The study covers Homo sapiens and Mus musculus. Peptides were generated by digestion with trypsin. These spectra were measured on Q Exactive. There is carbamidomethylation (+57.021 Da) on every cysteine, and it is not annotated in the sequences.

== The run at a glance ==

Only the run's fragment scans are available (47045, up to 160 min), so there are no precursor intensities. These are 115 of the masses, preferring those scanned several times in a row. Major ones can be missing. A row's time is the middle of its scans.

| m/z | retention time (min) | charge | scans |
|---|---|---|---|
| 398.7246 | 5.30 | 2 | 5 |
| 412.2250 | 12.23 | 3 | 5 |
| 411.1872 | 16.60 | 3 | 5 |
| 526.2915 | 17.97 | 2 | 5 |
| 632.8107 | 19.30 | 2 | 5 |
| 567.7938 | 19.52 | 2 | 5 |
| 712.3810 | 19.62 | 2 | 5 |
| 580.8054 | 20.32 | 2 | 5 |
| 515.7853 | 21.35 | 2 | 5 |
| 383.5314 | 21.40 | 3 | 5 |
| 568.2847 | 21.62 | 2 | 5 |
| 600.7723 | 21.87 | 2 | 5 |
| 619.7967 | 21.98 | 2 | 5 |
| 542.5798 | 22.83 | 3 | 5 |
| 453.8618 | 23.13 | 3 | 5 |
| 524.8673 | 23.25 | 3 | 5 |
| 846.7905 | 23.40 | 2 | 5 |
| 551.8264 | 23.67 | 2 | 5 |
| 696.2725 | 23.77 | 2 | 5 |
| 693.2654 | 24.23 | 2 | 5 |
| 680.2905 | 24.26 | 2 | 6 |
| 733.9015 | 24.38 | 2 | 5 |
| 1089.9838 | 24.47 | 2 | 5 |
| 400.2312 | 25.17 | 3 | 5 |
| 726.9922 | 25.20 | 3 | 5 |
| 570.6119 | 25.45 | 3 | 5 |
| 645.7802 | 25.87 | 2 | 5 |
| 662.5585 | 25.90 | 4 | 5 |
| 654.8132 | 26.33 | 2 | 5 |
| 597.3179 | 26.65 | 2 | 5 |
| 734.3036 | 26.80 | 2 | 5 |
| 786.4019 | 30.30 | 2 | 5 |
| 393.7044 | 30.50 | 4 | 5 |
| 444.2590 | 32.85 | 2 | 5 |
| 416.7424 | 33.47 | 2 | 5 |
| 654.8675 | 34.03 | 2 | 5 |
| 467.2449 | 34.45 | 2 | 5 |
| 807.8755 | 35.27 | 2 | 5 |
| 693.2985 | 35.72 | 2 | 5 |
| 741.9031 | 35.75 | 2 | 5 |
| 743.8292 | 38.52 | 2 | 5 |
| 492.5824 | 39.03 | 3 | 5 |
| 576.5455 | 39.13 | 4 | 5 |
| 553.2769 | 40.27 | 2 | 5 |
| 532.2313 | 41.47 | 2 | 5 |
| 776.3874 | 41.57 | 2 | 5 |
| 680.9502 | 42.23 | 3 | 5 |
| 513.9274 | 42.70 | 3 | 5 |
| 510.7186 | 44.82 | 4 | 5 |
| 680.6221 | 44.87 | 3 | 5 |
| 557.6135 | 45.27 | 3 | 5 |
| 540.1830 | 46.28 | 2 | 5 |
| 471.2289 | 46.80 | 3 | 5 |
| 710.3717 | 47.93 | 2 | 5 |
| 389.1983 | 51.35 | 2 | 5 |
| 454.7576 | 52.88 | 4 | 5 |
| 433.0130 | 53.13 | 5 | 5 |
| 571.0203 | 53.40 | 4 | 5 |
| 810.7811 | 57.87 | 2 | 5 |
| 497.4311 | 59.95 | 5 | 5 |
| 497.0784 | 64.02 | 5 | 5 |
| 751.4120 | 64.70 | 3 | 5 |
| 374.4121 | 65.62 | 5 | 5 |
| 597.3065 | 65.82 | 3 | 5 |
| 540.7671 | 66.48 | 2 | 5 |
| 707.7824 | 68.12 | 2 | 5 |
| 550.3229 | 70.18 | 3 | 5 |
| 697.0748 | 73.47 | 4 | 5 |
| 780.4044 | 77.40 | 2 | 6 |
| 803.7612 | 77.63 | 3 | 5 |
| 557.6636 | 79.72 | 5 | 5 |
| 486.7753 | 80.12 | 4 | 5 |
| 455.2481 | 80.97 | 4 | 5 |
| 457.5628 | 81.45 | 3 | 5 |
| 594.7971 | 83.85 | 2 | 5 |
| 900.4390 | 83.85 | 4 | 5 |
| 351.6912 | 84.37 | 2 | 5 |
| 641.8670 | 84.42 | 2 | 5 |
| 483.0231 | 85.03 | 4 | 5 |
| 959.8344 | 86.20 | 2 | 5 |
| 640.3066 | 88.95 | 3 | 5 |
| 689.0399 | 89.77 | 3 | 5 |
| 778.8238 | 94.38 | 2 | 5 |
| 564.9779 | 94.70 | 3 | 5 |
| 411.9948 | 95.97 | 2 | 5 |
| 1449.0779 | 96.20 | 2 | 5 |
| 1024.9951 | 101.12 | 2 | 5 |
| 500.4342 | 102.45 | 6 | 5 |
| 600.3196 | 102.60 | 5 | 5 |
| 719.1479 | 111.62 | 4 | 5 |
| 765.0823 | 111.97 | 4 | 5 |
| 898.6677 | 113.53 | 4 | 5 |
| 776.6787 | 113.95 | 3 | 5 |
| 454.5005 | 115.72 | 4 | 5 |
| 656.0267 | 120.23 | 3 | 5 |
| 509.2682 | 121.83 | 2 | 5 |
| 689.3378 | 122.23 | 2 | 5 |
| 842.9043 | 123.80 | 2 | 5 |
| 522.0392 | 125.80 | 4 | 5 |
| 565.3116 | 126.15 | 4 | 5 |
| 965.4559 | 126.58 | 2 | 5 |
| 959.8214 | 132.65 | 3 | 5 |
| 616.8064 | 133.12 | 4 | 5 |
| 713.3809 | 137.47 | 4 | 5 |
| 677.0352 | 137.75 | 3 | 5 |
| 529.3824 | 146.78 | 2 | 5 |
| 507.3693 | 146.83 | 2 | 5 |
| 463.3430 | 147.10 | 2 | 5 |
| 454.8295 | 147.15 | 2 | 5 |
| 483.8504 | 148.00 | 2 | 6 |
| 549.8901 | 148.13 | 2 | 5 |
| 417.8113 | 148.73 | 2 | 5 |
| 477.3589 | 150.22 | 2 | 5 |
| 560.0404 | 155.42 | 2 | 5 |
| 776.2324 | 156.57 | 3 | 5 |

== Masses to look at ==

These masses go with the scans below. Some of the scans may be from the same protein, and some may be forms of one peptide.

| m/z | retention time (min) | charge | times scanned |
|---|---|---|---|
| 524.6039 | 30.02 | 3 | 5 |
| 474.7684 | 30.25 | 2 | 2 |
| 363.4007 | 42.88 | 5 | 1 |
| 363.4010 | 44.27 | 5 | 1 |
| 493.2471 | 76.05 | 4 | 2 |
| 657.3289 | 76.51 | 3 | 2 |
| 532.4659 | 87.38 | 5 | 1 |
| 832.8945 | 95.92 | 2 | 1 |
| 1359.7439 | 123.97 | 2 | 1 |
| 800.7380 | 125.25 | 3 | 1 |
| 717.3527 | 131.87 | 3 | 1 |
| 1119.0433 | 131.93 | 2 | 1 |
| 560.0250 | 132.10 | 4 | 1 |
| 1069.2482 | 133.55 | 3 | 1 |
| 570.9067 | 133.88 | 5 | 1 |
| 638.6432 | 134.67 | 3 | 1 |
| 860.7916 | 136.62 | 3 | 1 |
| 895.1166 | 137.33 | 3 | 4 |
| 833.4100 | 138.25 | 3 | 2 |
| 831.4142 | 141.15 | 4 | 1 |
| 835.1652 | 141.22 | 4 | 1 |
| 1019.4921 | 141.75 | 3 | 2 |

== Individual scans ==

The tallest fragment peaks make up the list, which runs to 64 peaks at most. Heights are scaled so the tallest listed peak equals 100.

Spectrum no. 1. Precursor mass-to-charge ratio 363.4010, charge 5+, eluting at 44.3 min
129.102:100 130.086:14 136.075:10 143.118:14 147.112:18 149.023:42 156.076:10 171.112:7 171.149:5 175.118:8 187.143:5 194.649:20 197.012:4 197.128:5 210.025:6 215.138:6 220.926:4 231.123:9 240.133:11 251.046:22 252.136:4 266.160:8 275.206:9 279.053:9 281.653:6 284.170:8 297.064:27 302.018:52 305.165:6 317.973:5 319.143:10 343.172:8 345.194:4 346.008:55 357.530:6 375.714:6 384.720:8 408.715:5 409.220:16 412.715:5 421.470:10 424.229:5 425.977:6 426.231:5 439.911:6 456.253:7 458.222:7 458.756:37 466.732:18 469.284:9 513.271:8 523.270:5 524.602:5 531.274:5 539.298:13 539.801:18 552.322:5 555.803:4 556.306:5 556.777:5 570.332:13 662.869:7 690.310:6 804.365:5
Top candidate: IKSCTLARDPTTGKHK
Conf.: 90%
Could also be: nothing close
Peak assignments:
129.102 100 y_1-H2O
130.086 14 y_1-NH3
136.075 10 none
143.118 14 none
147.112 18 y_1
149.023 42 none
156.076 10 none
171.112 7 none
171.149 5 none
175.118 8 none
187.143 5 none
194.649 20 none
197.012 4 none
197.128 5 none
210.025 6 none
215.138 6 none
220.926 4 none
231.123 9 none
240.133 11 none
251.046 22 none
252.136 4 none
266.160 8 y_2-H2O
275.206 9 none
279.053 9 none
281.653 6 none
284.170 8 y_2
297.064 27 none
302.018 52 none
305.165 6 none
317.973 5 none
319.143 10 none
343.172 8 none
345.194 4 none
346.008 55 none
357.530 6 none
375.714 6 y_7-H2O 2+
384.720 8 y_7 2+
408.715 5 none
409.220 16 none
412.715 5 none
421.470 10 none
424.229 5 none
425.977 6 none
426.231 5 none
439.911 6 none
456.253 7 none
458.222 7 none
458.756 37 none
466.732 18 none
469.284 9 y_4
513.271 8 none
523.270 5 b_9 2+
524.602 5 y_14 3+
531.274 5 none
539.298 13 none
539.801 18 none
552.322 5 y_5-H2O
555.803 4 y_10 2+
556.306 5 y_10 2+ M+1
556.777 5 none
570.332 13 y_5
662.869 7 y_12 2+
690.310 6 none
804.365 5 none

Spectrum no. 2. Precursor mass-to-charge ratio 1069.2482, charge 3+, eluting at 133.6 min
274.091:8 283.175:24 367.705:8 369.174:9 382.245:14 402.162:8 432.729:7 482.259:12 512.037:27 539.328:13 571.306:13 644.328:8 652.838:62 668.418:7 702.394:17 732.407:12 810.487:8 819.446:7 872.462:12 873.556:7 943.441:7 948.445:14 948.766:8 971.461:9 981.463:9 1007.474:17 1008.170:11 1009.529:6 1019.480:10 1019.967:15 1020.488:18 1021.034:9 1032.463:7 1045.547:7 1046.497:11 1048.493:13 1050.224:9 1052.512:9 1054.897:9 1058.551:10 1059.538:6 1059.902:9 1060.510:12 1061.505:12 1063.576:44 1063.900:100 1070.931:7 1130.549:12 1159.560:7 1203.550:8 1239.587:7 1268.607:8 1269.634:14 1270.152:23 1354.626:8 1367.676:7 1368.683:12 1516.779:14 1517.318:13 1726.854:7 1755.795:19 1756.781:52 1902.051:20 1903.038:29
Top candidate: NIKVGRPSNIGQAQPIIDQLAEEARAFNR
Conf.: 60%
Could also be: nothing close
Peak assignments:
274.091 8 none
283.175 24 none
367.705 8 y_6 2+
369.174 9 none
382.245 14 none
402.162 8 none
432.729 7 none
482.259 12 none
512.037 27 none
539.328 13 none
571.306 13 none
644.328 8 y_11-NH3 2+
652.838 62 y_11 2+
668.418 7 b_6
702.394 17 none
732.407 12 b_14 2+
810.487 8 none
819.446 7 none
872.462 12 none
873.556 7 none
943.441 7 none
948.445 14 none
948.766 8 none
971.461 9 none
981.463 9 none
1007.474 17 none
1008.170 11 none
1009.529 6 none
1019.480 10 none
1019.967 15 none
1020.488 18 none
1021.034 9 none
1032.463 7 none
1045.547 7 none
1046.497 11 y_9-NH3
1048.493 13 none
1050.224 9 none
1052.512 9 none
1054.897 9 none
1058.551 10 none
1059.538 6 none
1059.902 9 none
1060.510 12 none
1061.505 12 none
1063.576 44 parent-NH3 3+
1063.900 100 none
1070.931 7 none
1130.549 12 none
1159.560 7 none
1203.550 8 none
1239.587 7 none
1268.607 8 none
1269.634 14 none
1270.152 23 none
1354.626 8 none
1367.676 7 none
1368.683 12 none
1516.779 14 none
1517.318 13 none
1726.854 7 none
1755.795 19 none
1756.781 52 none
1902.051 20 b_18
1903.038 29 none

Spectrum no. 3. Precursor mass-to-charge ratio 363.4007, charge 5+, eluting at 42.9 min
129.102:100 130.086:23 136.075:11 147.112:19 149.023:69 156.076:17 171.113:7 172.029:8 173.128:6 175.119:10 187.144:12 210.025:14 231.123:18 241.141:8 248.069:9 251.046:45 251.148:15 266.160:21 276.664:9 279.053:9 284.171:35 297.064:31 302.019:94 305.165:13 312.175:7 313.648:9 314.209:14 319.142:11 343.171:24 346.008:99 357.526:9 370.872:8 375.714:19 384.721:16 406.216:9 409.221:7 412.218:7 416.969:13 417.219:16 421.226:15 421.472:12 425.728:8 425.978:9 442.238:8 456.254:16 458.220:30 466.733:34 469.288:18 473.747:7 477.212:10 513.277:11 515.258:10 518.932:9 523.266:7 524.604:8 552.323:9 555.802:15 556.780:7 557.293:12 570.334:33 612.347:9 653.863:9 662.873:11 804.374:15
The same precursor as scan 1. The peaks in common include scan 1's y_1, y_2, y_4, y_5, y_7 2+, y_10 2+, y_12 2+ and y_14 3+.
Top candidate: IKSCTLARDPTTGKHK
Conf.: 99%
Could also be: nothing close
Peak assignments:
129.102 100 y_1-H2O
130.086 23 y_1-NH3
136.075 11 none
147.112 19 y_1
149.023 69 none
156.076 17 none
171.113 7 none
172.029 8 none
173.128 6 none
175.119 10 none
187.144 12 none
210.025 14 none
231.123 18 none
241.141 8 none
248.069 9 none
251.046 45 none
251.148 15 none
266.160 21 y_2-H2O
276.664 9 y_5-H2O 2+
279.053 9 none
284.171 35 y_2
297.064 31 none
302.019 94 none
305.165 13 none
312.175 7 none
313.648 9 none
314.209 14 none
319.142 11 none
343.171 24 internal ARD
346.008 99 none
357.526 9 none
370.872 8 y_10 3+
375.714 19 y_7-H2O 2+
384.721 16 y_7 2+
406.216 9 none
409.221 7 none
412.218 7 none
416.969 13 none
417.219 16 none
421.226 15 none
421.472 12 none
425.728 8 none
425.978 9 none
442.238 8 y_8 2+
456.254 16 internal LARD
458.220 30 none
466.733 34 none
469.288 18 y_4
473.747 7 none
477.212 10 internal KSCT
513.277 11 none
515.258 10 none
518.932 9 none
523.266 7 b_9 2+
524.604 8 y_14 3+
552.323 9 y_5-H2O
555.802 15 y_10 2+
556.780 7 none
557.293 12 none
570.334 33 y_5
612.347 9 y_11 2+
653.863 9 y_12-H2O 2+
662.873 11 y_12 2+
804.374 15 none

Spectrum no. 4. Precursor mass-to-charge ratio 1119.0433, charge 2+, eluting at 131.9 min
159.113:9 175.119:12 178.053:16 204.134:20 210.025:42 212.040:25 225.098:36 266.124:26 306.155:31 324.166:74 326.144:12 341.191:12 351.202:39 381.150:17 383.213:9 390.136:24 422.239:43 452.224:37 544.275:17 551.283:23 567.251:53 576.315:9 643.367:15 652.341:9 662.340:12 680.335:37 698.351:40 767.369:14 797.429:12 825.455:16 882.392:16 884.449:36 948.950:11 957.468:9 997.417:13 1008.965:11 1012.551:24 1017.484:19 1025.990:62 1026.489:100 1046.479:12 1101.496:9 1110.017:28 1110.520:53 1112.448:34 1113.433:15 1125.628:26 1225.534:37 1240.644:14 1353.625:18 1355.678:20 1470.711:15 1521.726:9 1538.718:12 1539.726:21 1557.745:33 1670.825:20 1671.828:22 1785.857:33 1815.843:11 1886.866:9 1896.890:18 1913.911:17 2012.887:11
Top candidate: SVHQDLSDDDIKSVFEAFGK
Conf.: 99%
Could also be: nothing close
Peak assignments:
159.113 9 a_2
175.119 12 none
178.053 16 none
204.134 20 y_2
210.025 42 none
212.040 25 none
225.098 36 none
266.124 26 internal HQ
306.155 31 b_3-H2O
324.166 74 b_3
326.144 12 none
341.191 12 none
351.202 39 y_3
381.150 17 internal HQD
383.213 9 none
390.136 24 none
422.239 43 y_4
452.224 37 b_4
544.275 17 none
551.283 23 y_5
567.251 53 b_5
576.315 9 none
643.367 15 none
652.341 9 a_6
662.340 12 none
680.335 37 b_6
698.351 40 y_6
767.369 14 b_7
797.429 12 none
825.455 16 none
882.392 16 b_8
884.449 36 y_8
948.950 11 y_17-NH3 2+
957.468 9 y_17 2+
997.417 13 b_9
1008.965 11 b_18-NH3 2+
1012.551 24 y_9
1017.484 19 b_18 2+
1025.990 62 y_18 2+
1026.489 100 y_18 2+ M+1
1046.479 12 none
1101.496 9 none
1110.017 28 none
1110.520 53 parent-NH3 2+
1112.448 34 b_10
1113.433 15 none
1125.628 26 y_10
1225.534 37 b_11
1240.644 14 y_11
1353.625 18 b_12
1355.678 20 y_12
1470.711 15 y_13
1521.726 9 b_14-H2O
1538.718 12 none
1539.726 21 b_14
1557.745 33 y_14
1670.825 20 y_15
1671.828 22 y_15 M+1
1785.857 33 y_16
1815.843 11 b_16
1886.866 9 b_17
1896.890 18 y_17-NH3
1913.911 17 y_17
2012.887 11 none

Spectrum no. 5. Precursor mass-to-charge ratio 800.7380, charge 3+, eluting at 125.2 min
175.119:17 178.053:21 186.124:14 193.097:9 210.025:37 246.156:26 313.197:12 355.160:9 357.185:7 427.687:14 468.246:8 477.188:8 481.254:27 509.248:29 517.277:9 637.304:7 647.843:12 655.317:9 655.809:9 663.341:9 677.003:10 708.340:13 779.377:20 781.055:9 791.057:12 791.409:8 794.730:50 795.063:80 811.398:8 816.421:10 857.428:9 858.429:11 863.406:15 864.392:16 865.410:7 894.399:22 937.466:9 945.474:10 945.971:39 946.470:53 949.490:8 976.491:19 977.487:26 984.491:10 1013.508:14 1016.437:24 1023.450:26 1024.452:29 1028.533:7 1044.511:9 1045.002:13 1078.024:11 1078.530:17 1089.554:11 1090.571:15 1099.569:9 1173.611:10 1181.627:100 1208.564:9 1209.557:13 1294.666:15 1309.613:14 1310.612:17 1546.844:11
Top candidate: no peptide assigned

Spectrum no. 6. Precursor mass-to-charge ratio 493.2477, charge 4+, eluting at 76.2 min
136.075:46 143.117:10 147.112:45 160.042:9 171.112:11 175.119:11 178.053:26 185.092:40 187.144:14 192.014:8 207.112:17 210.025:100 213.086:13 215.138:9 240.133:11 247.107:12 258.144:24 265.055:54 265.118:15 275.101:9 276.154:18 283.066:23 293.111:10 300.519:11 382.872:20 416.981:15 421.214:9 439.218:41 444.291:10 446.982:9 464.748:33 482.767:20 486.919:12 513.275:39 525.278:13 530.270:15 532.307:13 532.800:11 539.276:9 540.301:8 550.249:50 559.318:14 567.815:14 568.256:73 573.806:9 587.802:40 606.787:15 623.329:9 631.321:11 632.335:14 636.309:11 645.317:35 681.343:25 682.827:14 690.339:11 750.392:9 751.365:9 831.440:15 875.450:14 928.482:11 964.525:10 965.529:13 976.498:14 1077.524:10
Top candidate: DPTTGKHKGYGFIEYEK
Conf.: 90%
Could also be: nothing close
Peak assignments:
136.075 46 immonium Y
143.117 10 none
147.112 45 y_1
160.042 9 none
171.112 11 none
175.119 11 none
178.053 26 none
185.092 40 a_2
187.144 14 none
192.014 8 none
207.112 17 none
210.025 100 none
213.086 13 b_2
215.138 9 none
240.133 11 none
247.107 12 none
258.144 24 y_2-H2O
265.055 54 none
265.118 15 none
275.101 9 none
276.154 18 y_2
283.066 23 none
293.111 10 none
300.519 11 none
382.872 20 none
416.981 15 none
421.214 9 none
439.218 41 y_3
444.291 10 none
446.982 9 none
464.748 33 none
482.767 20 none
486.919 12 none
513.275 39 none
525.278 13 none
530.270 15 none
532.307 13 none
532.800 11 none
539.276 9 none
540.301 8 none
550.249 50 y_4-H2O
559.318 14 none
567.815 14 none
568.256 73 y_4
573.806 9 none
587.802 40 none
606.787 15 none
623.329 9 none
631.321 11 none
632.335 14 none
636.309 11 b_12-H2O 2+
645.317 35 b_12 2+
681.343 25 y_5
682.827 14 none
690.339 11 none
750.392 9 none
751.365 9 none
831.440 15 none
875.450 14 none
928.482 11 none
964.525 10 none
965.529 13 none
976.498 14 none
1077.524 10 none

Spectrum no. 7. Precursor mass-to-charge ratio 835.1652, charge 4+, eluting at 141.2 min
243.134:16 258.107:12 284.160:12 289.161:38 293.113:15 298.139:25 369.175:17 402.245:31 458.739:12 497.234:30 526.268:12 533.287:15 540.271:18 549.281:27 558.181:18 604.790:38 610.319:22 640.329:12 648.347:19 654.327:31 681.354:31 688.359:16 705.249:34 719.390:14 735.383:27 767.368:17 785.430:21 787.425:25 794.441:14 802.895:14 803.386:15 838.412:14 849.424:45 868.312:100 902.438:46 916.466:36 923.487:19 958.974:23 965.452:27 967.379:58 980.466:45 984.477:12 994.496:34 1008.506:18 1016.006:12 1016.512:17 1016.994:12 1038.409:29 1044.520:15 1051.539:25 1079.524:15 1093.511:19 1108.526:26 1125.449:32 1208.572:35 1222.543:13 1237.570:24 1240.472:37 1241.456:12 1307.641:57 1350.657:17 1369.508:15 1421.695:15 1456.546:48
Top candidate: HKGFAFVEYEVPEAAQLALEQMNSVM[+15.9949]LGGR
Conf.: 99%
Could also be: nothing close
Peak assignments:
243.134 16 internal LE
258.107 12 internal EQ
284.160 12 none
289.161 38 y_3
293.113 15 internal EY
298.139 25 internal PEA
369.175 17 internal PEAA
402.245 31 y_4
458.739 12 b_8 2+
497.234 30 internal PEAAQ
526.268 12 none
533.287 15 none
540.271 18 b_9 2+
549.281 27 y_5
558.181 18 none
604.790 38 b_10 2+
610.319 22 internal PEAAQL
640.329 12 none
648.347 19 y_6
654.327 31 b_11 2+
681.354 31 none
688.359 16 b_6
705.249 34 none
719.390 14 none
735.383 27 y_7
767.368 17 b_13 2+
785.430 21 y_8-CH4SO
787.425 25 b_7
794.441 14 none
802.895 14 b_14 2+
803.386 15 none
838.412 14 b_15 2+
849.424 45 y_8
868.312 100 none
902.438 46 b_16 2+
916.466 36 b_8
923.487 19 none
958.974 23 b_17 2+
965.452 27 none
967.379 58 none
980.466 45 y_9
984.477 12 none
994.496 34 b_18 2+
1008.506 18 none
1016.006 12 y_19 2+
1016.512 17 y_19 2+ M+1
1016.994 12 none
1038.409 29 none
1044.520 15 y_10-CH4SO
1051.539 25 a_9
1079.524 15 b_9
1093.511 19 none
1108.526 26 y_10
1125.449 32 none
1208.572 35 b_10
1222.543 13 none
1237.570 24 y_11
1240.472 37 none
1241.456 12 none
1307.641 57 b_11
1350.657 17 y_12
1369.508 15 none
1421.695 15 y_13
1456.546 48 none

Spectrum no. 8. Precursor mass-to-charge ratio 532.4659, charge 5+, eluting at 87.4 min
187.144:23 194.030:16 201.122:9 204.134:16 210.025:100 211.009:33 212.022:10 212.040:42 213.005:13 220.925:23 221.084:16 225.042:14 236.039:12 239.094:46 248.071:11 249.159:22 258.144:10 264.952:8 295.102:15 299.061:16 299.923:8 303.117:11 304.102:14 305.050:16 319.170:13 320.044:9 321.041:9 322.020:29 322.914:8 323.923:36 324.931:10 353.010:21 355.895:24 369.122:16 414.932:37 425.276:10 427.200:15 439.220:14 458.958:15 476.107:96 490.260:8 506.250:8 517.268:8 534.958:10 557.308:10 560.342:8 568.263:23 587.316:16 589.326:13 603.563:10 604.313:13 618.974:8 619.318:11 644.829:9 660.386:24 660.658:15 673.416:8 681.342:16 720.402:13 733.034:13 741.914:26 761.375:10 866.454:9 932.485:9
Relative to scan 6, the neutral mass is about 688.33 Da heavier. Recurring here: scan 6's y_3, y_4 and y_5.
Top candidate: SCTLARDPTTGKHKGYGFIEYEK
Conf.: 90%
Could also be: nothing close
Peak assignments:
187.144 23 none
194.030 16 none
201.122 9 none
204.134 16 none
210.025 100 none
211.009 33 none
212.022 10 none
212.040 42 none
213.005 13 none
220.925 23 none
221.084 16 none
225.042 14 none
236.039 12 none
239.094 46 none
248.071 11 b_2
249.159 22 none
258.144 10 y_2-H2O
264.952 8 none
295.102 15 none
299.061 16 none
299.923 8 none
303.117 11 none
304.102 14 none
305.050 16 none
319.170 13 none
320.044 9 none
321.041 9 none
322.020 29 none
322.914 8 none
323.923 36 none
324.931 10 none
353.010 21 none
355.895 24 none
369.122 16 none
414.932 37 none
425.276 10 none
427.200 15 none
439.220 14 y_3
458.958 15 none
476.107 96 none
490.260 8 none
506.250 8 none
517.268 8 none
534.958 10 none
557.308 10 none
560.342 8 none
568.263 23 y_4
587.316 16 none
589.326 13 none
603.563 10 none
604.313 13 none
618.974 8 y_16 3+
619.318 11 none
644.829 9 b_12 2+
660.386 24 none
660.658 15 none
673.416 8 none
681.342 16 y_5
720.402 13 none
733.034 13 y_19 3+
741.914 26 none
761.375 10 none
866.454 9 none
932.485 9 none

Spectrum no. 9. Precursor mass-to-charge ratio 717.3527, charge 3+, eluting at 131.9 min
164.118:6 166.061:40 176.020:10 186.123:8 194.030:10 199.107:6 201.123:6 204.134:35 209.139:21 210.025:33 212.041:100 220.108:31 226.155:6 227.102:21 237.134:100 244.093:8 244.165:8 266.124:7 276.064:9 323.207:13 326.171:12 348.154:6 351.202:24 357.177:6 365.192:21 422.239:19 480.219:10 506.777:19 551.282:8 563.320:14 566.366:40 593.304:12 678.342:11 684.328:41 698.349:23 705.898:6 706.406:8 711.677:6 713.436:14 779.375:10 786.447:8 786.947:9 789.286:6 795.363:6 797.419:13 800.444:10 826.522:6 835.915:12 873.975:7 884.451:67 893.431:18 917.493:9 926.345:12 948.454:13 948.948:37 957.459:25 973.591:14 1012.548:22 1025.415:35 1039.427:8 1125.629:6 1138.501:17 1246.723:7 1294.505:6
Against scan 4, the neutral mass is about 87.04 Da lighter. Recurring here: that scan's y_3, y_4, y_5, y_6, y_8, y_9, y_10 and y_17 2+. Moved by the same mass: scan 4's b_3 to 237.134 (b_2 here), b_4 to 365.192 (b_3 here), b_5 to 480.219 (b_4 here), b_6 to 593.304 (b_5 here), b_8 to 795.363 (b_7 here).
Top candidate: VHQDLSDDDIKSVFEAFGK
Conf.: 99%
Could also be: nothing close
Peak assignments:
164.118 6 none
166.061 40 none
176.020 10 none
186.123 8 y_2-H2O
194.030 10 none
199.107 6 none
201.123 6 internal LS
204.134 35 y_2
209.139 21 a_2
210.025 33 none
212.041 100 none
220.108 31 none
226.155 6 none
227.102 21 none
237.134 100 b_2
244.093 8 internal QD
244.165 8 none
266.124 7 internal HQ
276.064 9 none
323.207 13 none
326.171 12 none
348.154 6 internal FEA
351.202 24 y_3
357.177 6 internal QDL
365.192 21 b_3
422.239 19 y_4
480.219 10 b_4
506.777 19 y_9 2+
551.282 8 y_5
563.320 14 y_10 2+
566.366 40 none
593.304 12 b_5
678.342 11 y_12 2+
684.328 41 y_18 3+
698.349 23 y_6
705.898 6 none
706.406 8 none
711.677 6 parent-NH3 3+
713.436 14 none
779.375 10 y_14 2+
786.447 8 none
786.947 9 none
789.286 6 none
795.363 6 b_7
797.419 13 y_7
800.444 10 none
826.522 6 none
835.915 12 y_15 2+
873.975 7 none
884.451 67 y_8
893.431 18 y_16 2+
917.493 9 none
926.345 12 none
948.454 13 y_17-H2O 2+
948.948 37 y_17-NH3 2+
957.459 25 y_17 2+
973.591 14 none
1012.548 22 y_9
1025.415 35 b_9
1039.427 8 none
1125.629 6 y_10
1138.501 17 b_10
1246.723 7 none
1294.505 6 none

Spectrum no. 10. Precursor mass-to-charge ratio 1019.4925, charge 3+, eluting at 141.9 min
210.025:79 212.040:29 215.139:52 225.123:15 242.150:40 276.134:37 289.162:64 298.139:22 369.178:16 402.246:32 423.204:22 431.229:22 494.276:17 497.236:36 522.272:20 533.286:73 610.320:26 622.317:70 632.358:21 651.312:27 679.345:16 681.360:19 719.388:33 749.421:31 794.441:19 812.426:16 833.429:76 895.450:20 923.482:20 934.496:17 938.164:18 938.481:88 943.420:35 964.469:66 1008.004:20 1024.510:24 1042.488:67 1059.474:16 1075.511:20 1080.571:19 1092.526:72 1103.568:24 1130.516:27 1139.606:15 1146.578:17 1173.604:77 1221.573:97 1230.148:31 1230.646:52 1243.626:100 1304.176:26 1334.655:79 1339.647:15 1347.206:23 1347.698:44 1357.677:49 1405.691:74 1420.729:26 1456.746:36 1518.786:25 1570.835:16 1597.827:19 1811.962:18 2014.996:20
Top candidate: GFAFVEYEVPEAAQLALEQMNSVMLGGR
Conf.: 90%
Could also be: nothing close
Peak assignments:
210.025 79 none
212.040 29 none
215.139 52 none
225.123 15 none
242.150 40 internal QL
276.134 37 b_3
289.162 64 y_3
298.139 22 internal PEA
369.178 16 internal PEAA
402.246 32 y_4
423.204 22 b_4
431.229 22 internal SVML
494.276 17 a_5
497.236 36 internal PEAAQ
522.272 20 b_5
533.286 73 y_5
610.320 26 internal PEAAQL
622.317 70 none
632.358 21 y_6
651.312 27 b_6
679.345 16 none
681.360 19 none
719.388 33 y_7
749.421 31 none
794.441 19 none
812.426 16 none
833.429 76 y_8
895.450 20 none
923.482 20 none
934.496 17 none
938.164 18 none
938.481 88 none
943.420 35 b_8
964.469 66 y_9
1008.004 20 y_19 2+
1024.510 24 none
1042.488 67 b_9
1059.474 16 none
1075.511 20 y_10-NH3
1080.571 19 none
1092.526 72 y_10
1103.568 24 none
1130.516 27 none
1139.606 15 none
1146.578 17 none
1173.604 77 none
1221.573 97 y_11
1230.148 31 none
1230.646 52 none
1243.626 100 none
1304.176 26 none
1334.655 79 y_12
1339.647 15 none
1347.206 23 none
1347.698 44 none
1357.677 49 none
1405.691 74 y_13
1420.729 26 none
1456.746 36 none
1518.786 25 y_14
1570.835 16 none
1597.827 19 none
1811.962 18 none
2014.996 20 y_19

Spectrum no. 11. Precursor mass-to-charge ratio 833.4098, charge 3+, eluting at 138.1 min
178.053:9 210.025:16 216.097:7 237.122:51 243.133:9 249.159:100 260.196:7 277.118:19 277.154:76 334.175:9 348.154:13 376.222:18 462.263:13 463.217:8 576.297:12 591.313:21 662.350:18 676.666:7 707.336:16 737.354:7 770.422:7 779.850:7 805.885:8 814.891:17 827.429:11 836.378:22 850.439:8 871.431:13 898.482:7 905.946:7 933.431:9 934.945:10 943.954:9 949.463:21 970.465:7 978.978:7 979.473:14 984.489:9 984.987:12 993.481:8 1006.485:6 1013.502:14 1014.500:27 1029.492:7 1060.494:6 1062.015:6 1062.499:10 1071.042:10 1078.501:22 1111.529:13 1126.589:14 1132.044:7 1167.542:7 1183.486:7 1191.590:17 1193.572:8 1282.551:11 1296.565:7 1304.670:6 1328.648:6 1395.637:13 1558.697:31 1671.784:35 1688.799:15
Top candidate: IYVASVHQDLSDDDIKSVFEAF
Conf.: 99%
Could also be: nothing close
Peak assignments:
178.053 9 none
210.025 16 none
216.097 7 none
237.122 51 y_2
243.133 9 none
249.159 100 a_2
260.196 7 none
277.118 19 internal FE
277.154 76 b_2
334.175 9 internal YVA
348.154 13 y_3-H2O
376.222 18 b_3
462.263 13 none
463.217 8 internal SVFE
576.297 12 none
591.313 21 none
662.350 18 none
676.666 7 none
707.336 16 none
737.354 7 none
770.422 7 b_7
779.850 7 b_14 2+
805.885 8 none
814.891 17 none
827.429 11 y_7
836.378 22 none
850.439 8 none
871.431 13 none
898.482 7 b_8
905.946 7 none
933.431 9 y_16 2+
934.945 10 b_17-H2O 2+
943.954 9 b_17 2+
949.463 21 none
970.465 7 none
978.978 7 none
979.473 14 none
984.489 9 b_18-H2O 2+
984.987 12 b_18-NH3 2+
993.481 8 b_18 2+
1006.485 6 none
1013.502 14 b_9
1014.500 27 none
1029.492 7 none
1060.494 6 none
1062.015 6 none
1062.499 10 none
1071.042 10 none
1078.501 22 none
1111.529 13 y_20 2+
1126.589 14 b_10
1132.044 7 none
1167.542 7 none
1183.486 7 none
1191.590 17 none
1193.572 8 none
1282.551 11 none
1296.565 7 none
1304.670 6 none
1328.648 6 b_12
1395.637 13 none
1558.697 31 b_14
1671.784 35 b_15
1688.799 15 none

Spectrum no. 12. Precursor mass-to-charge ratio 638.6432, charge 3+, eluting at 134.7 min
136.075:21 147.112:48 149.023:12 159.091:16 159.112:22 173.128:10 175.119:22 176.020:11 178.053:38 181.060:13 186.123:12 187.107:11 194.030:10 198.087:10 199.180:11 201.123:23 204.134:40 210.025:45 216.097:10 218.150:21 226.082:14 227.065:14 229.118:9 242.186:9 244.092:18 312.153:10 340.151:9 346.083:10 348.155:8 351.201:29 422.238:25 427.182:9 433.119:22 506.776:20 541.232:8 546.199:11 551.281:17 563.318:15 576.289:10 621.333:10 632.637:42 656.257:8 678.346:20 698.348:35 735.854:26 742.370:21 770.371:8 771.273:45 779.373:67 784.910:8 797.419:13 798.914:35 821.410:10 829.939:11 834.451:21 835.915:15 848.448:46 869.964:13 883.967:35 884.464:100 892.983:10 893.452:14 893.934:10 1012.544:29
Relative to scan 9, the neutral mass is about 236.13 Da lighter. Recurring here: scan 9's y_6, y_7, y_9, y_9 2+, y_10 2+, y_12 2+, y_14 2+ and y_15 2+. Moved by the same mass: scan 9's b_4 to 244.092 (b_2 here).
Top candidate: QDLSDDDIKSVFEAFGK
Conf.: 99%
Could also be: nothing close
Peak assignments:
136.075 21 none
147.112 48 y_1
149.023 12 none
159.091 16 none
159.112 22 none
173.128 10 internal LS-CO
175.119 22 none
176.020 11 none
178.053 38 none
181.060 13 none
186.123 12 y_2-H2O
187.107 11 y_2-NH3
194.030 10 none
198.087 10 none
199.180 11 none
201.123 23 internal LS
204.134 40 y_2
210.025 45 none
216.097 10 a_2
218.150 21 none
226.082 14 b_2-H2O
227.065 14 b_2-NH3
229.118 9 internal DL
242.186 9 internal IK
244.092 18 b_2
312.153 10 none
340.151 9 b_3-NH3
346.083 10 none
348.155 8 internal FEA
351.201 29 y_3
422.238 25 y_4
427.182 9 b_4-NH3
433.119 22 internal SDDD
506.776 20 y_9 2+
541.232 8 none
546.199 11 none
551.281 17 y_5
563.318 15 y_10 2+
576.289 10 none
621.333 10 none
632.637 42 parent-H2O 3+
656.257 8 b_6-H2O
678.346 20 y_12 2+
698.348 35 y_6
735.854 26 y_13 2+
742.370 21 none
770.371 8 y_14-H2O 2+
771.273 45 b_7-H2O
779.373 67 y_14 2+
784.910 8 none
797.419 13 y_7
798.914 35 none
821.410 10 none
829.939 11 none
834.451 21 none
835.915 15 y_15 2+
848.448 46 none
869.964 13 none
883.967 35 none
884.464 100 none
892.983 10 none
893.452 14 none
893.934 10 none
1012.544 29 y_9

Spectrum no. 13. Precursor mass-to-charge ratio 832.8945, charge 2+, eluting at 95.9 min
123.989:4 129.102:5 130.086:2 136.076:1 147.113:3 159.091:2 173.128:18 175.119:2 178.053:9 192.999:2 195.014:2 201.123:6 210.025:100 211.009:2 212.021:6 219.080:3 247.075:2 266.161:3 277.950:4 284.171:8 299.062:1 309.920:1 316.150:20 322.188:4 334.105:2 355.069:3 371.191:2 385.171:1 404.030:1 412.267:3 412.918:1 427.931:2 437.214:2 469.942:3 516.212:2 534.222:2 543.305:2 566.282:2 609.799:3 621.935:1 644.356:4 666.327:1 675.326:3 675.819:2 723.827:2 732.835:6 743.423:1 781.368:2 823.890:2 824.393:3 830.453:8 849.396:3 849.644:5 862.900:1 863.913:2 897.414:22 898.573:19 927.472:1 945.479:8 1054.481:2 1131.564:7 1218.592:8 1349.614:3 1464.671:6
Top candidate: SIDMSWDSVTMKHK
Conf.: 99%
Could also be: nothing close
Peak assignments:
123.989 4 none
129.102 5 y_1-H2O
130.086 2 y_1-NH3
136.076 1 none
147.113 3 y_1
159.091 2 immonium W
173.128 18 a_2
175.119 2 none
178.053 9 none
192.999 2 none
195.014 2 none
201.123 6 b_2
210.025 100 none
211.009 2 none
212.021 6 none
219.080 3 none
247.075 2 none
266.161 3 y_2-H2O
277.950 4 none
284.171 8 y_2
299.062 1 none
309.920 1 none
316.150 20 b_3
322.188 4 none
334.105 2 internal DMS
355.069 3 none
371.191 2 none
385.171 1 none
404.030 1 none
412.267 3 y_3
412.918 1 none
427.931 2 none
437.214 2 none
469.942 3 none
516.212 2 b_5-H2O
534.222 2 b_5
543.305 2 y_4
566.282 2 y_9 2+
609.799 3 y_10 2+
621.935 1 none
644.356 4 y_5
666.327 1 none
675.326 3 y_11 2+
675.819 2 none
723.827 2 y_12-H2O 2+
732.835 6 y_12 2+
743.423 1 y_6
781.368 2 none
823.890 2 parent-H2O 2+
824.393 3 parent-H2O 2+ M+1
830.453 8 y_7
849.396 3 none
849.644 5 none
862.900 1 none
863.913 2 none
897.414 22 none
898.573 19 none
927.472 1 y_8-H2O
945.479 8 y_8
1054.481 2 none
1131.564 7 y_9
1218.592 8 y_10
1349.614 3 y_11
1464.671 6 y_12

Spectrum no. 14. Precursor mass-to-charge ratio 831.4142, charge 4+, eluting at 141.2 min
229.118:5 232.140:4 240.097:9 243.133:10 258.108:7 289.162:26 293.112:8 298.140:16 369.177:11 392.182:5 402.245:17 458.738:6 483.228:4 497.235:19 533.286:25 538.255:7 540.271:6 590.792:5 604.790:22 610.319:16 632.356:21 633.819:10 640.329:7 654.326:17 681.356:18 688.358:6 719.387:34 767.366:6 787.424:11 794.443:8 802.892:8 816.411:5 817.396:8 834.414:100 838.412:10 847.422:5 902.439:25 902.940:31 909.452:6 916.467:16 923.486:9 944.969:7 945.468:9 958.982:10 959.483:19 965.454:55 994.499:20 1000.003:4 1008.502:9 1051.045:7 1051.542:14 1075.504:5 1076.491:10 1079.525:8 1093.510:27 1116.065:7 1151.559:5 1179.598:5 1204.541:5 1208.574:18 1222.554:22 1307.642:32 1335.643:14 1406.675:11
Compared with scan 7, the neutral mass is about 15.00 Da lighter. The peaks in common include scan 7's b_13 2+, b_14 2+, b_15 2+, b_16 2+, b_17 2+, b_18 2+, y_3 and y_4. Shifted by that mass: that scan's y_8 to 834.414, y_9 to 965.454, y_10 to 1093.510, y_11 to 1222.554, y_12 to 1335.643.
Top candidate: HKGFAFVEYEVPEAAQLALEQMN[+0.9840]SVMLGGR
Conf.: 99%
Could also be: nothing close
Peak assignments:
229.118 5 internal VE
232.140 4 y_2
240.097 9 internal EQ-H2O
243.133 10 internal LE
258.108 7 internal EQ
289.162 26 y_3
293.112 8 internal EY
298.140 16 internal PEA
369.177 11 internal PEAA
392.182 5 internal VEY
402.245 17 y_4
458.738 6 b_8 2+
483.228 4 y_9 2+
497.235 19 internal PEAAQ
533.286 25 y_5
538.255 7 y_10-H2O 2+
540.271 6 b_9 2+
590.792 5 none
604.790 22 b_10 2+
610.319 16 internal PEAAQL
632.356 21 y_6
633.819 10 none
640.329 7 none
654.326 17 b_11 2+
681.356 18 none
688.358 6 b_6
719.387 34 y_7
767.366 6 b_13 2+
787.424 11 b_7
794.443 8 none
802.892 8 b_14 2+
816.411 5 y_8-H2O
817.396 8 none
834.414 100 y_8
838.412 10 b_15 2+
847.422 5 none
902.439 25 b_16 2+
902.940 31 b_16 2+ M+1
909.452 6 none
916.467 16 b_8
923.486 9 none
944.969 7 none
945.468 9 none
958.982 10 b_17 2+
959.483 19 b_17 2+ M+1
965.454 55 y_9
994.499 20 b_18 2+
1000.003 4 none
1008.502 9 y_19 2+
1051.045 7 b_19 2+
1051.542 14 a_9
1075.504 5 y_10-H2O
1076.491 10 y_10-NH3
1079.525 8 b_9
1093.510 27 y_10
1116.065 7 none
1151.559 5 none
1179.598 5 b_21 2+
1204.541 5 y_11-H2O
1208.574 18 b_10
1222.554 22 y_11
1307.642 32 b_11
1335.643 14 y_12
1406.675 11 y_13

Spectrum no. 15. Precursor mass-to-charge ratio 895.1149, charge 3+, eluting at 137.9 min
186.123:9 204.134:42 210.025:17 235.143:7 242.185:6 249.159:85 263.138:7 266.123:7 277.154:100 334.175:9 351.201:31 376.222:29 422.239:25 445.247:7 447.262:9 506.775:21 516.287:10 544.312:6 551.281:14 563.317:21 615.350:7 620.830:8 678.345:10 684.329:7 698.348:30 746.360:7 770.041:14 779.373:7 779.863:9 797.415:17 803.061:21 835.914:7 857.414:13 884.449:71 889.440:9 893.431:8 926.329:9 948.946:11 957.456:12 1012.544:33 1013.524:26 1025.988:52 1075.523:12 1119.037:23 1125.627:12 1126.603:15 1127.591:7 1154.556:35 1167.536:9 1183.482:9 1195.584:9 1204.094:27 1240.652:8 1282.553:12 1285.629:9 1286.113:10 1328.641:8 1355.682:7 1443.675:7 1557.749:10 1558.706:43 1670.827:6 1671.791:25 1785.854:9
Against scan 11, this peptide measures about 185.12 Da heavier. Recurring here: that scan's b_2, b_3, b_12, b_14 and b_15. Shifted by that mass, divided by the ion's charge: that scan's y_2 to 422.239 (y_4 here), y_7 to 1012.544 (y_9 here), y_16 2+ to 1025.988 (y_18 2+ here), y_20 2+ to 1204.094 (y_22 2+ here).
Top candidate: IYVASVHQDLSDDDIKSVFEAFGK
Conf.: 99%
Could also be: nothing close
Peak assignments:
186.123 9 y_2-H2O
204.134 42 y_2
210.025 17 none
235.143 7 internal YV-CO
242.185 6 internal IK
249.159 85 a_2
263.138 7 internal YV
266.123 7 internal HQ
277.154 100 b_2
334.175 9 y_3-NH3
351.201 31 y_3
376.222 29 b_3
422.239 25 y_4
445.247 7 none
447.262 9 b_4
506.775 21 y_9 2+
516.287 10 b_5-H2O
544.312 6 none
551.281 14 y_5
563.317 21 y_10 2+
615.350 7 b_6-H2O
620.830 8 y_11 2+
678.345 10 y_12 2+
684.329 7 none
698.348 30 y_6
746.360 7 none
770.041 14 y_21 3+
779.373 7 y_14 2+
779.863 9 none
797.415 17 y_7
803.061 21 y_22 3+
835.914 7 y_15 2+
857.414 13 y_23 3+
884.449 71 y_8
889.440 9 parent-NH3 3+
893.431 8 y_16 2+
926.329 9 none
948.946 11 y_17-NH3 2+
957.456 12 y_17 2+
1012.544 33 y_9
1013.524 26 none
1025.988 52 y_18 2+
1075.523 12 y_19 2+
1119.037 23 y_20 2+
1125.627 12 y_10
1126.603 15 none
1127.591 7 none
1154.556 35 y_21 2+
1167.536 9 none
1183.482 9 none
1195.584 9 y_22-NH3 2+
1204.094 27 y_22 2+
1240.652 8 y_11
1282.553 12 none
1285.629 9 y_23 2+
1286.113 10 none
1328.641 8 b_12
1355.682 7 y_12
1443.675 7 b_13
1557.749 10 y_14
1558.706 43 b_14
1670.827 6 y_15
1671.791 25 b_15
1785.854 9 y_16

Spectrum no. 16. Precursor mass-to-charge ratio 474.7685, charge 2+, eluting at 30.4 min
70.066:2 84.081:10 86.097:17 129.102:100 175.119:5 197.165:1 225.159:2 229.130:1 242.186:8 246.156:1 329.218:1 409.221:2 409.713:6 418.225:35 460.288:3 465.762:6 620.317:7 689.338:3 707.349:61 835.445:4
Top candidate: IKSCTLAR
Conf.: 99%
Could also be: nothing close
Peak assignments:
70.066 2 none
84.081 10 immonium K-NH3
86.097 17 immonium L/I
129.102 100 none
175.119 5 y_1
197.165 1 none
225.159 2 b_2-NH3
229.130 1 y_2-NH3
242.186 8 b_2
246.156 1 y_2
329.218 1 b_3
409.221 2 y_7-H2O 2+
409.713 6 y_7-NH3 2+
418.225 35 y_7 2+
460.288 3 y_4
465.762 6 parent-H2O 2+
620.317 7 y_5
689.338 3 y_6-H2O
707.349 61 y_6
835.445 4 y_7

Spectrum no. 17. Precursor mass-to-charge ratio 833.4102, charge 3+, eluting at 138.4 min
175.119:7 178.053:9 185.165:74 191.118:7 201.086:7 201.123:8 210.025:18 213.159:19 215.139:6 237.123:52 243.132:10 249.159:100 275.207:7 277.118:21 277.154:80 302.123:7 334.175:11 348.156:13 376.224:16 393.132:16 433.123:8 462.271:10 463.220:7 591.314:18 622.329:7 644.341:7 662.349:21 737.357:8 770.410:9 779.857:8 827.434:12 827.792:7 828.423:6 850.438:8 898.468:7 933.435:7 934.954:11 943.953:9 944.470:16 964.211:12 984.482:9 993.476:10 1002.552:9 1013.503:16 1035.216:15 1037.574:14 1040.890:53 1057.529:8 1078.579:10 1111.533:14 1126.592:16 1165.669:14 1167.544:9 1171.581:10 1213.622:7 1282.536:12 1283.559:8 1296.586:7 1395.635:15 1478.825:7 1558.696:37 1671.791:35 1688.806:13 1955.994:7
The same precursor as scan 11 and at about the same time. The peaks in common include that scan's b_14 2+, b_15, b_17 2+, b_18 2+, y_2, y_7, y_16 2+ and y_20 2+.
Top candidate: IYVASVHQDLSDDDIKSVFEAF
Conf.: 99%
Could also be: nothing close
Peak assignments:
175.119 7 none
178.053 9 none
185.165 74 none
191.118 7 none
201.086 7 internal EA
201.123 8 internal LS
210.025 18 none
213.159 19 none
215.139 6 none
237.123 52 y_2
243.132 10 none
249.159 100 a_2
275.207 7 none
277.118 21 internal FE
277.154 80 b_2
302.123 7 none
334.175 11 internal YVA
348.156 13 y_3-H2O
376.224 16 b_3
393.132 16 none
433.123 8 internal SDDD
462.271 10 internal KSVF
463.220 7 internal SVFE
591.314 18 none
622.329 7 none
644.341 7 none
662.349 21 none
737.357 8 none
770.410 9 b_7
779.857 8 b_14 2+
827.434 12 y_7
827.792 7 none
828.423 6 none
850.438 8 none
898.468 7 b_8
933.435 7 y_16 2+
934.954 11 b_17-H2O 2+
943.953 9 b_17 2+
944.470 16 none
964.211 12 none
984.482 9 b_18-H2O 2+
993.476 10 b_18 2+
1002.552 9 none
1013.503 16 b_9
1035.216 15 none
1037.574 14 none
1040.890 53 none
1057.529 8 none
1078.579 10 none
1111.533 14 y_20 2+
1126.592 16 b_10
1165.669 14 none
1167.544 9 none
1171.581 10 none
1213.622 7 b_11
1282.536 12 none
1283.559 8 none
1296.586 7 none
1395.635 15 none
1478.825 7 none
1558.696 37 b_14
1671.791 35 b_15
1688.806 13 none
1955.994 7 none

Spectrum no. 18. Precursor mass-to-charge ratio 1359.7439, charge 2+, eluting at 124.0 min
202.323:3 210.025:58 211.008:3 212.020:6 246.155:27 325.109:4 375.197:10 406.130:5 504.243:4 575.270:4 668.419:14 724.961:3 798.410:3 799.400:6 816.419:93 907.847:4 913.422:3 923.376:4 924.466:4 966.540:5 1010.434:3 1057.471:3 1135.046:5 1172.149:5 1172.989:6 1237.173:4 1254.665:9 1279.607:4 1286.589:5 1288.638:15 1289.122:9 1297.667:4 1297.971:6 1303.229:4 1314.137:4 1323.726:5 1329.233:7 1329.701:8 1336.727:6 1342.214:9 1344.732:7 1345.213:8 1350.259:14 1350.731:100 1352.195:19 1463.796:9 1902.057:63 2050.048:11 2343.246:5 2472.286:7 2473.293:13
Top candidate: NIKVGRPSNIGQAQPIIDQLAEEAR picked at isotope +1
Conf.: 90%
Could also be: nothing close
Peak assignments:
202.323 3 none
210.025 58 none
211.008 3 none
212.020 6 none
246.155 27 y_2
325.109 4 none
375.197 10 y_3
406.130 5 none
504.243 4 y_4
575.270 4 y_5
668.419 14 b_6
724.961 3 none
798.410 3 y_7-H2O
799.400 6 y_7-NH3
816.419 93 y_7
907.847 4 none
913.422 3 y_8-H2O
923.376 4 none
924.466 4 y_17-H2O 2+
966.540 5 b_9
1010.434 3 none
1057.471 3 none
1135.046 5 none
1172.149 5 b_22 2+
1172.989 6 none
1237.173 4 y_23-NH3 2+
1254.665 9 y_11
1279.607 4 none
1286.589 5 none
1288.638 15 none
1289.122 9 none
1297.667 4 none
1297.971 6 none
1303.229 4 none
1314.137 4 none
1323.726 5 none
1329.233 7 none
1329.701 8 none
1336.727 6 none
1342.214 9 none
1344.732 7 none
1345.213 8 none
1350.259 14 parent-H2O 2+
1350.731 100 parent-NH3 2+
1352.195 19 none
1463.796 9 b_14
1902.057 63 b_18
2050.048 11 y_19
2343.246 5 b_22
2472.286 7 b_23
2473.293 13 y_23-NH3

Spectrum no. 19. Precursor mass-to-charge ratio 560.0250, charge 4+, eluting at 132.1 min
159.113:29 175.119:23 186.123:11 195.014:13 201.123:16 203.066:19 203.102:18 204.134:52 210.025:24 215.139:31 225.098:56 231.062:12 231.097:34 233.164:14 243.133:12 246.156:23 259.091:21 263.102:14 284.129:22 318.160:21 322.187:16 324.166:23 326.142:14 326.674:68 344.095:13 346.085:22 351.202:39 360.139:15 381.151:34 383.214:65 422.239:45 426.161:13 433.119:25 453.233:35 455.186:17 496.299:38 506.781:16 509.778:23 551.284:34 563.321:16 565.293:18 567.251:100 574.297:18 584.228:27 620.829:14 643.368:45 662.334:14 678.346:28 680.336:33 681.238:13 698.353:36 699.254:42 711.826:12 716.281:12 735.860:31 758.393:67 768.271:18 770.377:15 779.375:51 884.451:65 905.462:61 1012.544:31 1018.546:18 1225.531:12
Same neutral mass as scan 4, at another charge and at about the same time. The peaks in common include scan 4's b_11, y_2, y_3, y_4, y_5, y_6, y_8 and y_9.
Top candidate: SVHQDLSDDDIKSVFEAFGK
Conf.: 99%
Could also be: nothing close
Peak assignments:
159.113 29 a_2
175.119 23 none
186.123 11 y_2-H2O
195.014 13 none
201.123 16 none
203.066 19 none
203.102 18 none
204.134 52 y_2
210.025 24 none
215.139 31 none
225.098 56 none
231.062 12 none
231.097 34 none
233.164 14 none
243.133 12 none
246.156 23 none
259.091 21 none
263.102 14 none
284.129 22 b_5 2+
318.160 21 none
322.187 16 none
324.166 23 b_3
326.142 14 none
326.674 68 none
344.095 13 none
346.085 22 internal DDD
351.202 39 y_3
360.139 15 none
381.151 34 internal HQD
383.214 65 none
422.239 45 y_4
426.161 13 none
433.119 25 internal SDDD
453.233 35 none
455.186 17 none
496.299 38 none
506.781 16 y_9 2+
509.778 23 none
551.284 34 y_5
563.321 16 y_10 2+
565.293 18 none
567.251 100 b_5
574.297 18 none
584.228 27 none
620.829 14 y_11 2+
643.368 45 none
662.334 14 none
678.346 28 y_12 2+
680.336 33 b_6
681.238 13 none
698.353 36 y_6
699.254 42 none
711.826 12 b_13-H2O 2+
716.281 12 none
735.860 31 y_13 2+
758.393 67 none
768.271 18 none
770.377 15 none
779.375 51 y_14 2+
884.451 65 y_8
905.462 61 none
1012.544 31 y_9
1018.546 18 none
1225.531 12 b_11

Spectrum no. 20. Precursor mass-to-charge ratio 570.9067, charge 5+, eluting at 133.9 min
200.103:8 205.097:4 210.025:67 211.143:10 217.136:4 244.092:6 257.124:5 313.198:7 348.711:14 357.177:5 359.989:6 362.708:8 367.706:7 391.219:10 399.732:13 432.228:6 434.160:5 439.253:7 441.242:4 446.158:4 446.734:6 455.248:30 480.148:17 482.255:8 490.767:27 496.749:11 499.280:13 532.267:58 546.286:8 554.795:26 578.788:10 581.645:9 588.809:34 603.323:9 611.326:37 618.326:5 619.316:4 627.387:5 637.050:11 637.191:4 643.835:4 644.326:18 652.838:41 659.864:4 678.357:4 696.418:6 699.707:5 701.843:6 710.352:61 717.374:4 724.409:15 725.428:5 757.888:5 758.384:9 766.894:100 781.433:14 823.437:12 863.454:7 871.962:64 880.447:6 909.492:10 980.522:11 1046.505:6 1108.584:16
Top candidate: VGRPSNIGQAQPIIDQLAEEARAFNR
Conf.: 99%
Could also be: nothing close
Peak assignments:
200.103 8 internal QA
205.097 4 none
210.025 67 none
211.143 10 internal PI
217.136 4 none
244.092 6 internal DQ
257.124 5 internal GQA
313.198 7 b_3
348.711 14 none
357.177 5 internal IDQ
359.989 6 none
362.708 8 b_7 2+
367.706 7 y_6 2+
391.219 10 b_8 2+
399.732 13 none
432.228 6 y_7 2+
434.160 5 none
439.253 7 internal PIID
441.242 4 none
446.158 4 none
446.734 6 b_9-NH3 2+
455.248 30 b_9 2+
480.148 17 none
482.255 8 b_10-NH3 2+
490.767 27 b_10 2+
496.749 11 y_8 2+
499.280 13 none
532.267 58 y_9 2+
546.286 8 b_11-NH3 2+
554.795 26 b_11 2+
578.788 10 none
581.645 9 y_15 3+
588.809 34 y_10 2+
603.323 9 b_12 2+
611.326 37 b_6
618.326 5 none
619.316 4 none
627.387 5 none
637.050 11 none
637.191 4 none
643.835 4 y_11-H2O 2+
644.326 18 y_11-NH3 2+
652.838 41 y_11 2+
659.864 4 b_13 2+
678.357 4 none
696.418 6 a_7
699.707 5 none
701.843 6 y_12-NH3 2+
710.352 61 y_12 2+
717.374 4 y_6-NH3
724.409 15 b_7
725.428 5 none
757.888 5 y_13-H2O 2+
758.384 9 y_13-NH3 2+
766.894 100 y_13 2+
781.433 14 b_8
823.437 12 y_14 2+
863.454 7 y_7
871.962 64 y_15 2+
880.447 6 none
909.492 10 b_9
980.522 11 b_10
1046.505 6 y_9-NH3
1108.584 16 b_11

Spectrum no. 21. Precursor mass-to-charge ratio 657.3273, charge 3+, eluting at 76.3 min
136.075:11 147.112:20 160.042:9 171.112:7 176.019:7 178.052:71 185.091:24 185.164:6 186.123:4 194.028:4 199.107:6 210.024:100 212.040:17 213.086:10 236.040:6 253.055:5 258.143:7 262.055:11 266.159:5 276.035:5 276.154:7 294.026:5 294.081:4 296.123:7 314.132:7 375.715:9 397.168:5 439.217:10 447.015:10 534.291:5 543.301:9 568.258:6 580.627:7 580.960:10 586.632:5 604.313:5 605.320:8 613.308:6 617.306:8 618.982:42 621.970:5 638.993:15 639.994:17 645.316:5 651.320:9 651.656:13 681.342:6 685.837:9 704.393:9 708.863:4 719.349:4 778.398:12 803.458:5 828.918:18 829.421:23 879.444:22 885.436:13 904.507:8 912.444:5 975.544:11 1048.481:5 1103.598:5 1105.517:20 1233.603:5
Same neutral mass as scan 6, in a different charge state and at about the same time. Recurring here: that scan's b_2, b_12 2+, y_1, y_2, y_3, y_4 and y_5.
Top candidate: DPTTGKHKGYGFIEYEK
Conf.: 99%
Could also be: nothing close
Peak assignments:
136.075 11 immonium Y
147.112 20 y_1
160.042 9 none
171.112 7 none
176.019 7 none
178.052 71 none
185.091 24 a_2
185.164 6 none
186.123 4 none
194.028 4 none
199.107 6 none
210.024 100 none
212.040 17 none
213.086 10 b_2
236.040 6 none
253.055 5 none
258.143 7 y_2-H2O
262.055 11 none
266.159 5 none
276.035 5 none
276.154 7 y_2
294.026 5 none
294.081 4 none
296.123 7 b_3-H2O
314.132 7 b_3
375.715 9 none
397.168 5 b_4-H2O
439.217 10 y_3
447.015 10 none
534.291 5 none
543.301 9 none
568.258 6 y_4
580.627 7 none
580.960 10 none
586.632 5 y_15 3+
604.313 5 none
605.320 8 none
613.308 6 none
617.306 8 y_10 2+
618.982 42 y_16 3+
621.970 5 none
638.993 15 none
639.994 17 none
645.316 5 b_12 2+
651.320 9 parent-H2O 3+
651.656 13 parent-NH3 3+
681.342 6 y_5
685.837 9 y_11 2+
704.393 9 none
708.863 4 none
719.349 4 b_7-H2O
778.398 12 y_13 2+
803.458 5 none
828.918 18 y_14 2+
829.421 23 y_14 2+ M+1
879.444 22 y_15 2+
885.436 13 y_7
904.507 8 none
912.444 5 none
975.544 11 none
1048.481 5 y_8
1103.598 5 none
1105.517 20 y_9
1233.603 5 y_10

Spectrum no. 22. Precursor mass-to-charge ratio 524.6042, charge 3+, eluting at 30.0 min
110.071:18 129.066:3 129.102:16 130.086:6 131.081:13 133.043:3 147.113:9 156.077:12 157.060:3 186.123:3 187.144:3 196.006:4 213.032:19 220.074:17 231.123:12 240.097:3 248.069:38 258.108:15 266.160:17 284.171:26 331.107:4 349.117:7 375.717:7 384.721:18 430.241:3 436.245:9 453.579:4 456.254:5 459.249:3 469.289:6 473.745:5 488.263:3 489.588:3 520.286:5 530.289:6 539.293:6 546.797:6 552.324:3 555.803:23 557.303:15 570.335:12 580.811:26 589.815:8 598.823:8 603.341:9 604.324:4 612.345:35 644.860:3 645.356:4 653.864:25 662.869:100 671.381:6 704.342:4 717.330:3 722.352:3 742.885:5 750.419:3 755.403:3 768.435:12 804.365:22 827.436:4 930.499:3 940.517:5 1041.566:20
Compared with scan 3, this peptide measures about 241.18 Da lighter. Shared peaks include that scan's y_1, y_2, y_4, y_5, y_7 2+, y_10 2+, y_11 2+ and y_12 2+.
Top candidate: SCTLARDPTTGKHK
Conf.: 99%
Could also be: nothing close
Peak assignments:
110.071 18 immonium H
129.066 3 none
129.102 16 y_1-H2O
130.086 6 y_1-NH3
131.081 13 none
133.043 3 immonium C(cam)
147.113 9 y_1
156.077 12 none
157.060 3 none
186.123 3 internal GK
187.144 3 none
196.006 4 none
213.032 19 none
220.074 17 a_2
231.123 12 none
240.097 3 none
248.069 38 b_2
258.108 15 none
266.160 17 y_2-H2O
284.171 26 y_2
331.107 4 b_3-H2O
349.117 7 b_3
375.717 7 y_7-H2O 2+
384.721 18 y_7 2+
430.241 3 none
436.245 9 none
453.579 4 none
456.254 5 internal LARD
459.249 3 none
469.289 6 y_4
473.745 5 none
488.263 3 none
489.588 3 none
520.286 5 y_9 2+
530.289 6 none
539.293 6 none
546.797 6 y_10-H2O 2+
552.324 3 y_5-H2O
555.803 23 y_10 2+
557.303 15 none
570.335 12 y_5
580.811 26 none
589.815 8 none
598.823 8 none
603.341 9 y_11-H2O 2+
604.324 4 none
612.345 35 y_11 2+
644.860 3 none
645.356 4 none
653.864 25 y_12-H2O 2+
662.869 100 y_12 2+
671.381 6 y_6
704.342 4 b_13-H2O 2+
717.330 3 none
722.352 3 none
742.885 5 y_13 2+
750.419 3 y_7-H2O
755.403 3 none
768.435 12 y_7
804.365 22 b_7
827.436 4 none
930.499 3 none
940.517 5 none
1041.566 20 none

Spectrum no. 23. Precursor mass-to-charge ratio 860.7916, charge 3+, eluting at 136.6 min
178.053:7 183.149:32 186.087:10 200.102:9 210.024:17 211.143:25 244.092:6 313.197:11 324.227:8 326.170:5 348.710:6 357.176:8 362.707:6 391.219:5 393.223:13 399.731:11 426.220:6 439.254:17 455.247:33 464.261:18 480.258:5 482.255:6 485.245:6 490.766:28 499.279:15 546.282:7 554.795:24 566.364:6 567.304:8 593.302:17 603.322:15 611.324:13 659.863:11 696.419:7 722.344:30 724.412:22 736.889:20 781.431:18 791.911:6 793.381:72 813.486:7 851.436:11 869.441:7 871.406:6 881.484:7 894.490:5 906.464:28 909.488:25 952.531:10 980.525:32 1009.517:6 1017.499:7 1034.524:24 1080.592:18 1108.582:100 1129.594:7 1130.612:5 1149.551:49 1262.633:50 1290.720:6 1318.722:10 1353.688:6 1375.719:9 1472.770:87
Relative to scan 20, this peptide measures about 270.14 Da lighter. The peaks in common include that scan's b_9, b_9 2+, b_10, b_10 2+, b_11, b_11 2+, b_12 2+ and b_13 2+. Shifted by that mass, divided by the ion's charge: scan 20's y_7 to 593.302 (y_5 here), y_15 2+ to 736.889 (y_13 2+ here).
Top candidate: VGRPSNIGQAQPIIDQLAEEARAF
Conf.: 99%
Could also be: nothing close
Peak assignments:
178.053 7 none
183.149 32 internal PI-CO
186.087 10 internal GQ
200.102 9 internal QA
210.024 17 none
211.143 25 internal PI
244.092 6 internal DQ
313.197 11 b_3
324.227 8 internal PII
326.170 5 none
348.710 6 none
357.176 8 internal IDQ
362.707 6 b_7 2+
391.219 5 b_8 2+
393.223 13 y_3
399.731 11 none
426.220 6 none
439.254 17 internal PIID
455.247 33 b_9 2+
464.261 18 y_4
480.258 5 b_5-NH3
482.255 6 b_10-NH3 2+
485.245 6 none
490.766 28 b_10 2+
499.279 15 none
546.282 7 b_11-NH3 2+
554.795 24 b_11 2+
566.364 6 none
567.304 8 none
593.302 17 y_5
603.322 15 b_12 2+
611.324 13 b_6
659.863 11 b_13 2+
696.419 7 none
722.344 30 y_6
724.412 22 b_7
736.889 20 y_13 2+
781.431 18 b_8
791.911 6 y_14-H2O 2+
793.381 72 y_7
813.486 7 none
851.436 11 none
869.441 7 none
871.406 6 none
881.484 7 none
894.490 5 b_17 2+
906.464 28 y_8
909.488 25 b_9
952.531 10 a_10
980.525 32 b_10
1009.517 6 none
1017.499 7 y_9-NH3
1034.524 24 y_9
1080.592 18 a_11
1108.582 100 b_11
1129.594 7 none
1130.612 5 none
1149.551 49 y_10
1262.633 50 y_11
1290.720 6 a_13
1318.722 10 b_13
1353.688 6 none
1375.719 9 y_12
1472.770 87 y_13

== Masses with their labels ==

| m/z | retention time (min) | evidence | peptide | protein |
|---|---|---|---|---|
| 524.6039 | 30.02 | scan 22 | SCTLARDPTTGKHK | PUF60 |
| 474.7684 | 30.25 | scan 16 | IKSCTLAR | PUF60 |
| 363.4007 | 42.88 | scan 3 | IKSCTLARDPTTGKHK | PUF60 |
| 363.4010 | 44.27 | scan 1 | IKSCTLARDPTTGKHK | PUF60 |
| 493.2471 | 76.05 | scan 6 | DPTTGKHKGYGFIEYEK | PUF60 |
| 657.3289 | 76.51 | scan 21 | DPTTGKHKGYGFIEYEK | PUF60 |
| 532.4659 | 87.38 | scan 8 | SCTLARDPTTGKHKGYGFIEYEK | PUF60 |
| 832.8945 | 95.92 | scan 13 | SIDMSWDSVTMKHK | PUF60 |
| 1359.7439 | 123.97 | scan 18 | NIKVGRPSNIGQAQPIIDQLAEEAR picked at isotope +1 | PUF60 |
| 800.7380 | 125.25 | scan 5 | unknown | - |
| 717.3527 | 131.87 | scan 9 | VHQDLSDDDIKSVFEAFGK | PUF60 |
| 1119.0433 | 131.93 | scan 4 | SVHQDLSDDDIKSVFEAFGK | PUF60 |
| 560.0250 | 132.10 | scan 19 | SVHQDLSDDDIKSVFEAFGK | PUF60 |
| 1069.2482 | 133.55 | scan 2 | NIKVGRPSNIGQAQPIIDQLAEEARAFNR (uncertain) | PUF60, if the peptide is right |
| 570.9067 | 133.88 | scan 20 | VGRPSNIGQAQPIIDQLAEEARAFNR | PUF60 |
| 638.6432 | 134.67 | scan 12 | QDLSDDDIKSVFEAFGK | PUF60 |
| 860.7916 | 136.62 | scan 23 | VGRPSNIGQAQPIIDQLAEEARAF | PUF60 |
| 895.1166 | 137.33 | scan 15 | IYVASVHQDLSDDDIKSVFEAFGK | PUF60 |
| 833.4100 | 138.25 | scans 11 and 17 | IYVASVHQDLSDDDIKSVFEAF | PUF60 |
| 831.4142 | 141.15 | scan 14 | HKGFAFVEYEVPEAAQLALEQMN[+0.9840]SVMLGGR | PUF60 |
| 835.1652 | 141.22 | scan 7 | HKGFAFVEYEVPEAAQLALEQMNSVM[+15.9949]LGGR | PUF60 |
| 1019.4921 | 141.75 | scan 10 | GFAFVEYEVPEAAQLALEQMNSVMLGGR | PUF60 |

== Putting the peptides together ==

- Scans 1, 3, 4, 6, 7, 8, 9, 10, 11, 12, 13, 14, 15, 16, 17, 18, 19, 20, 21, 22 and 23: 16 peptides of Poly(U)-binding-splicing factor PUF60 (PUF60, Q9UHX1). These scans cover residues 157-276 of its 559 residues. Scan 2 may belong here too.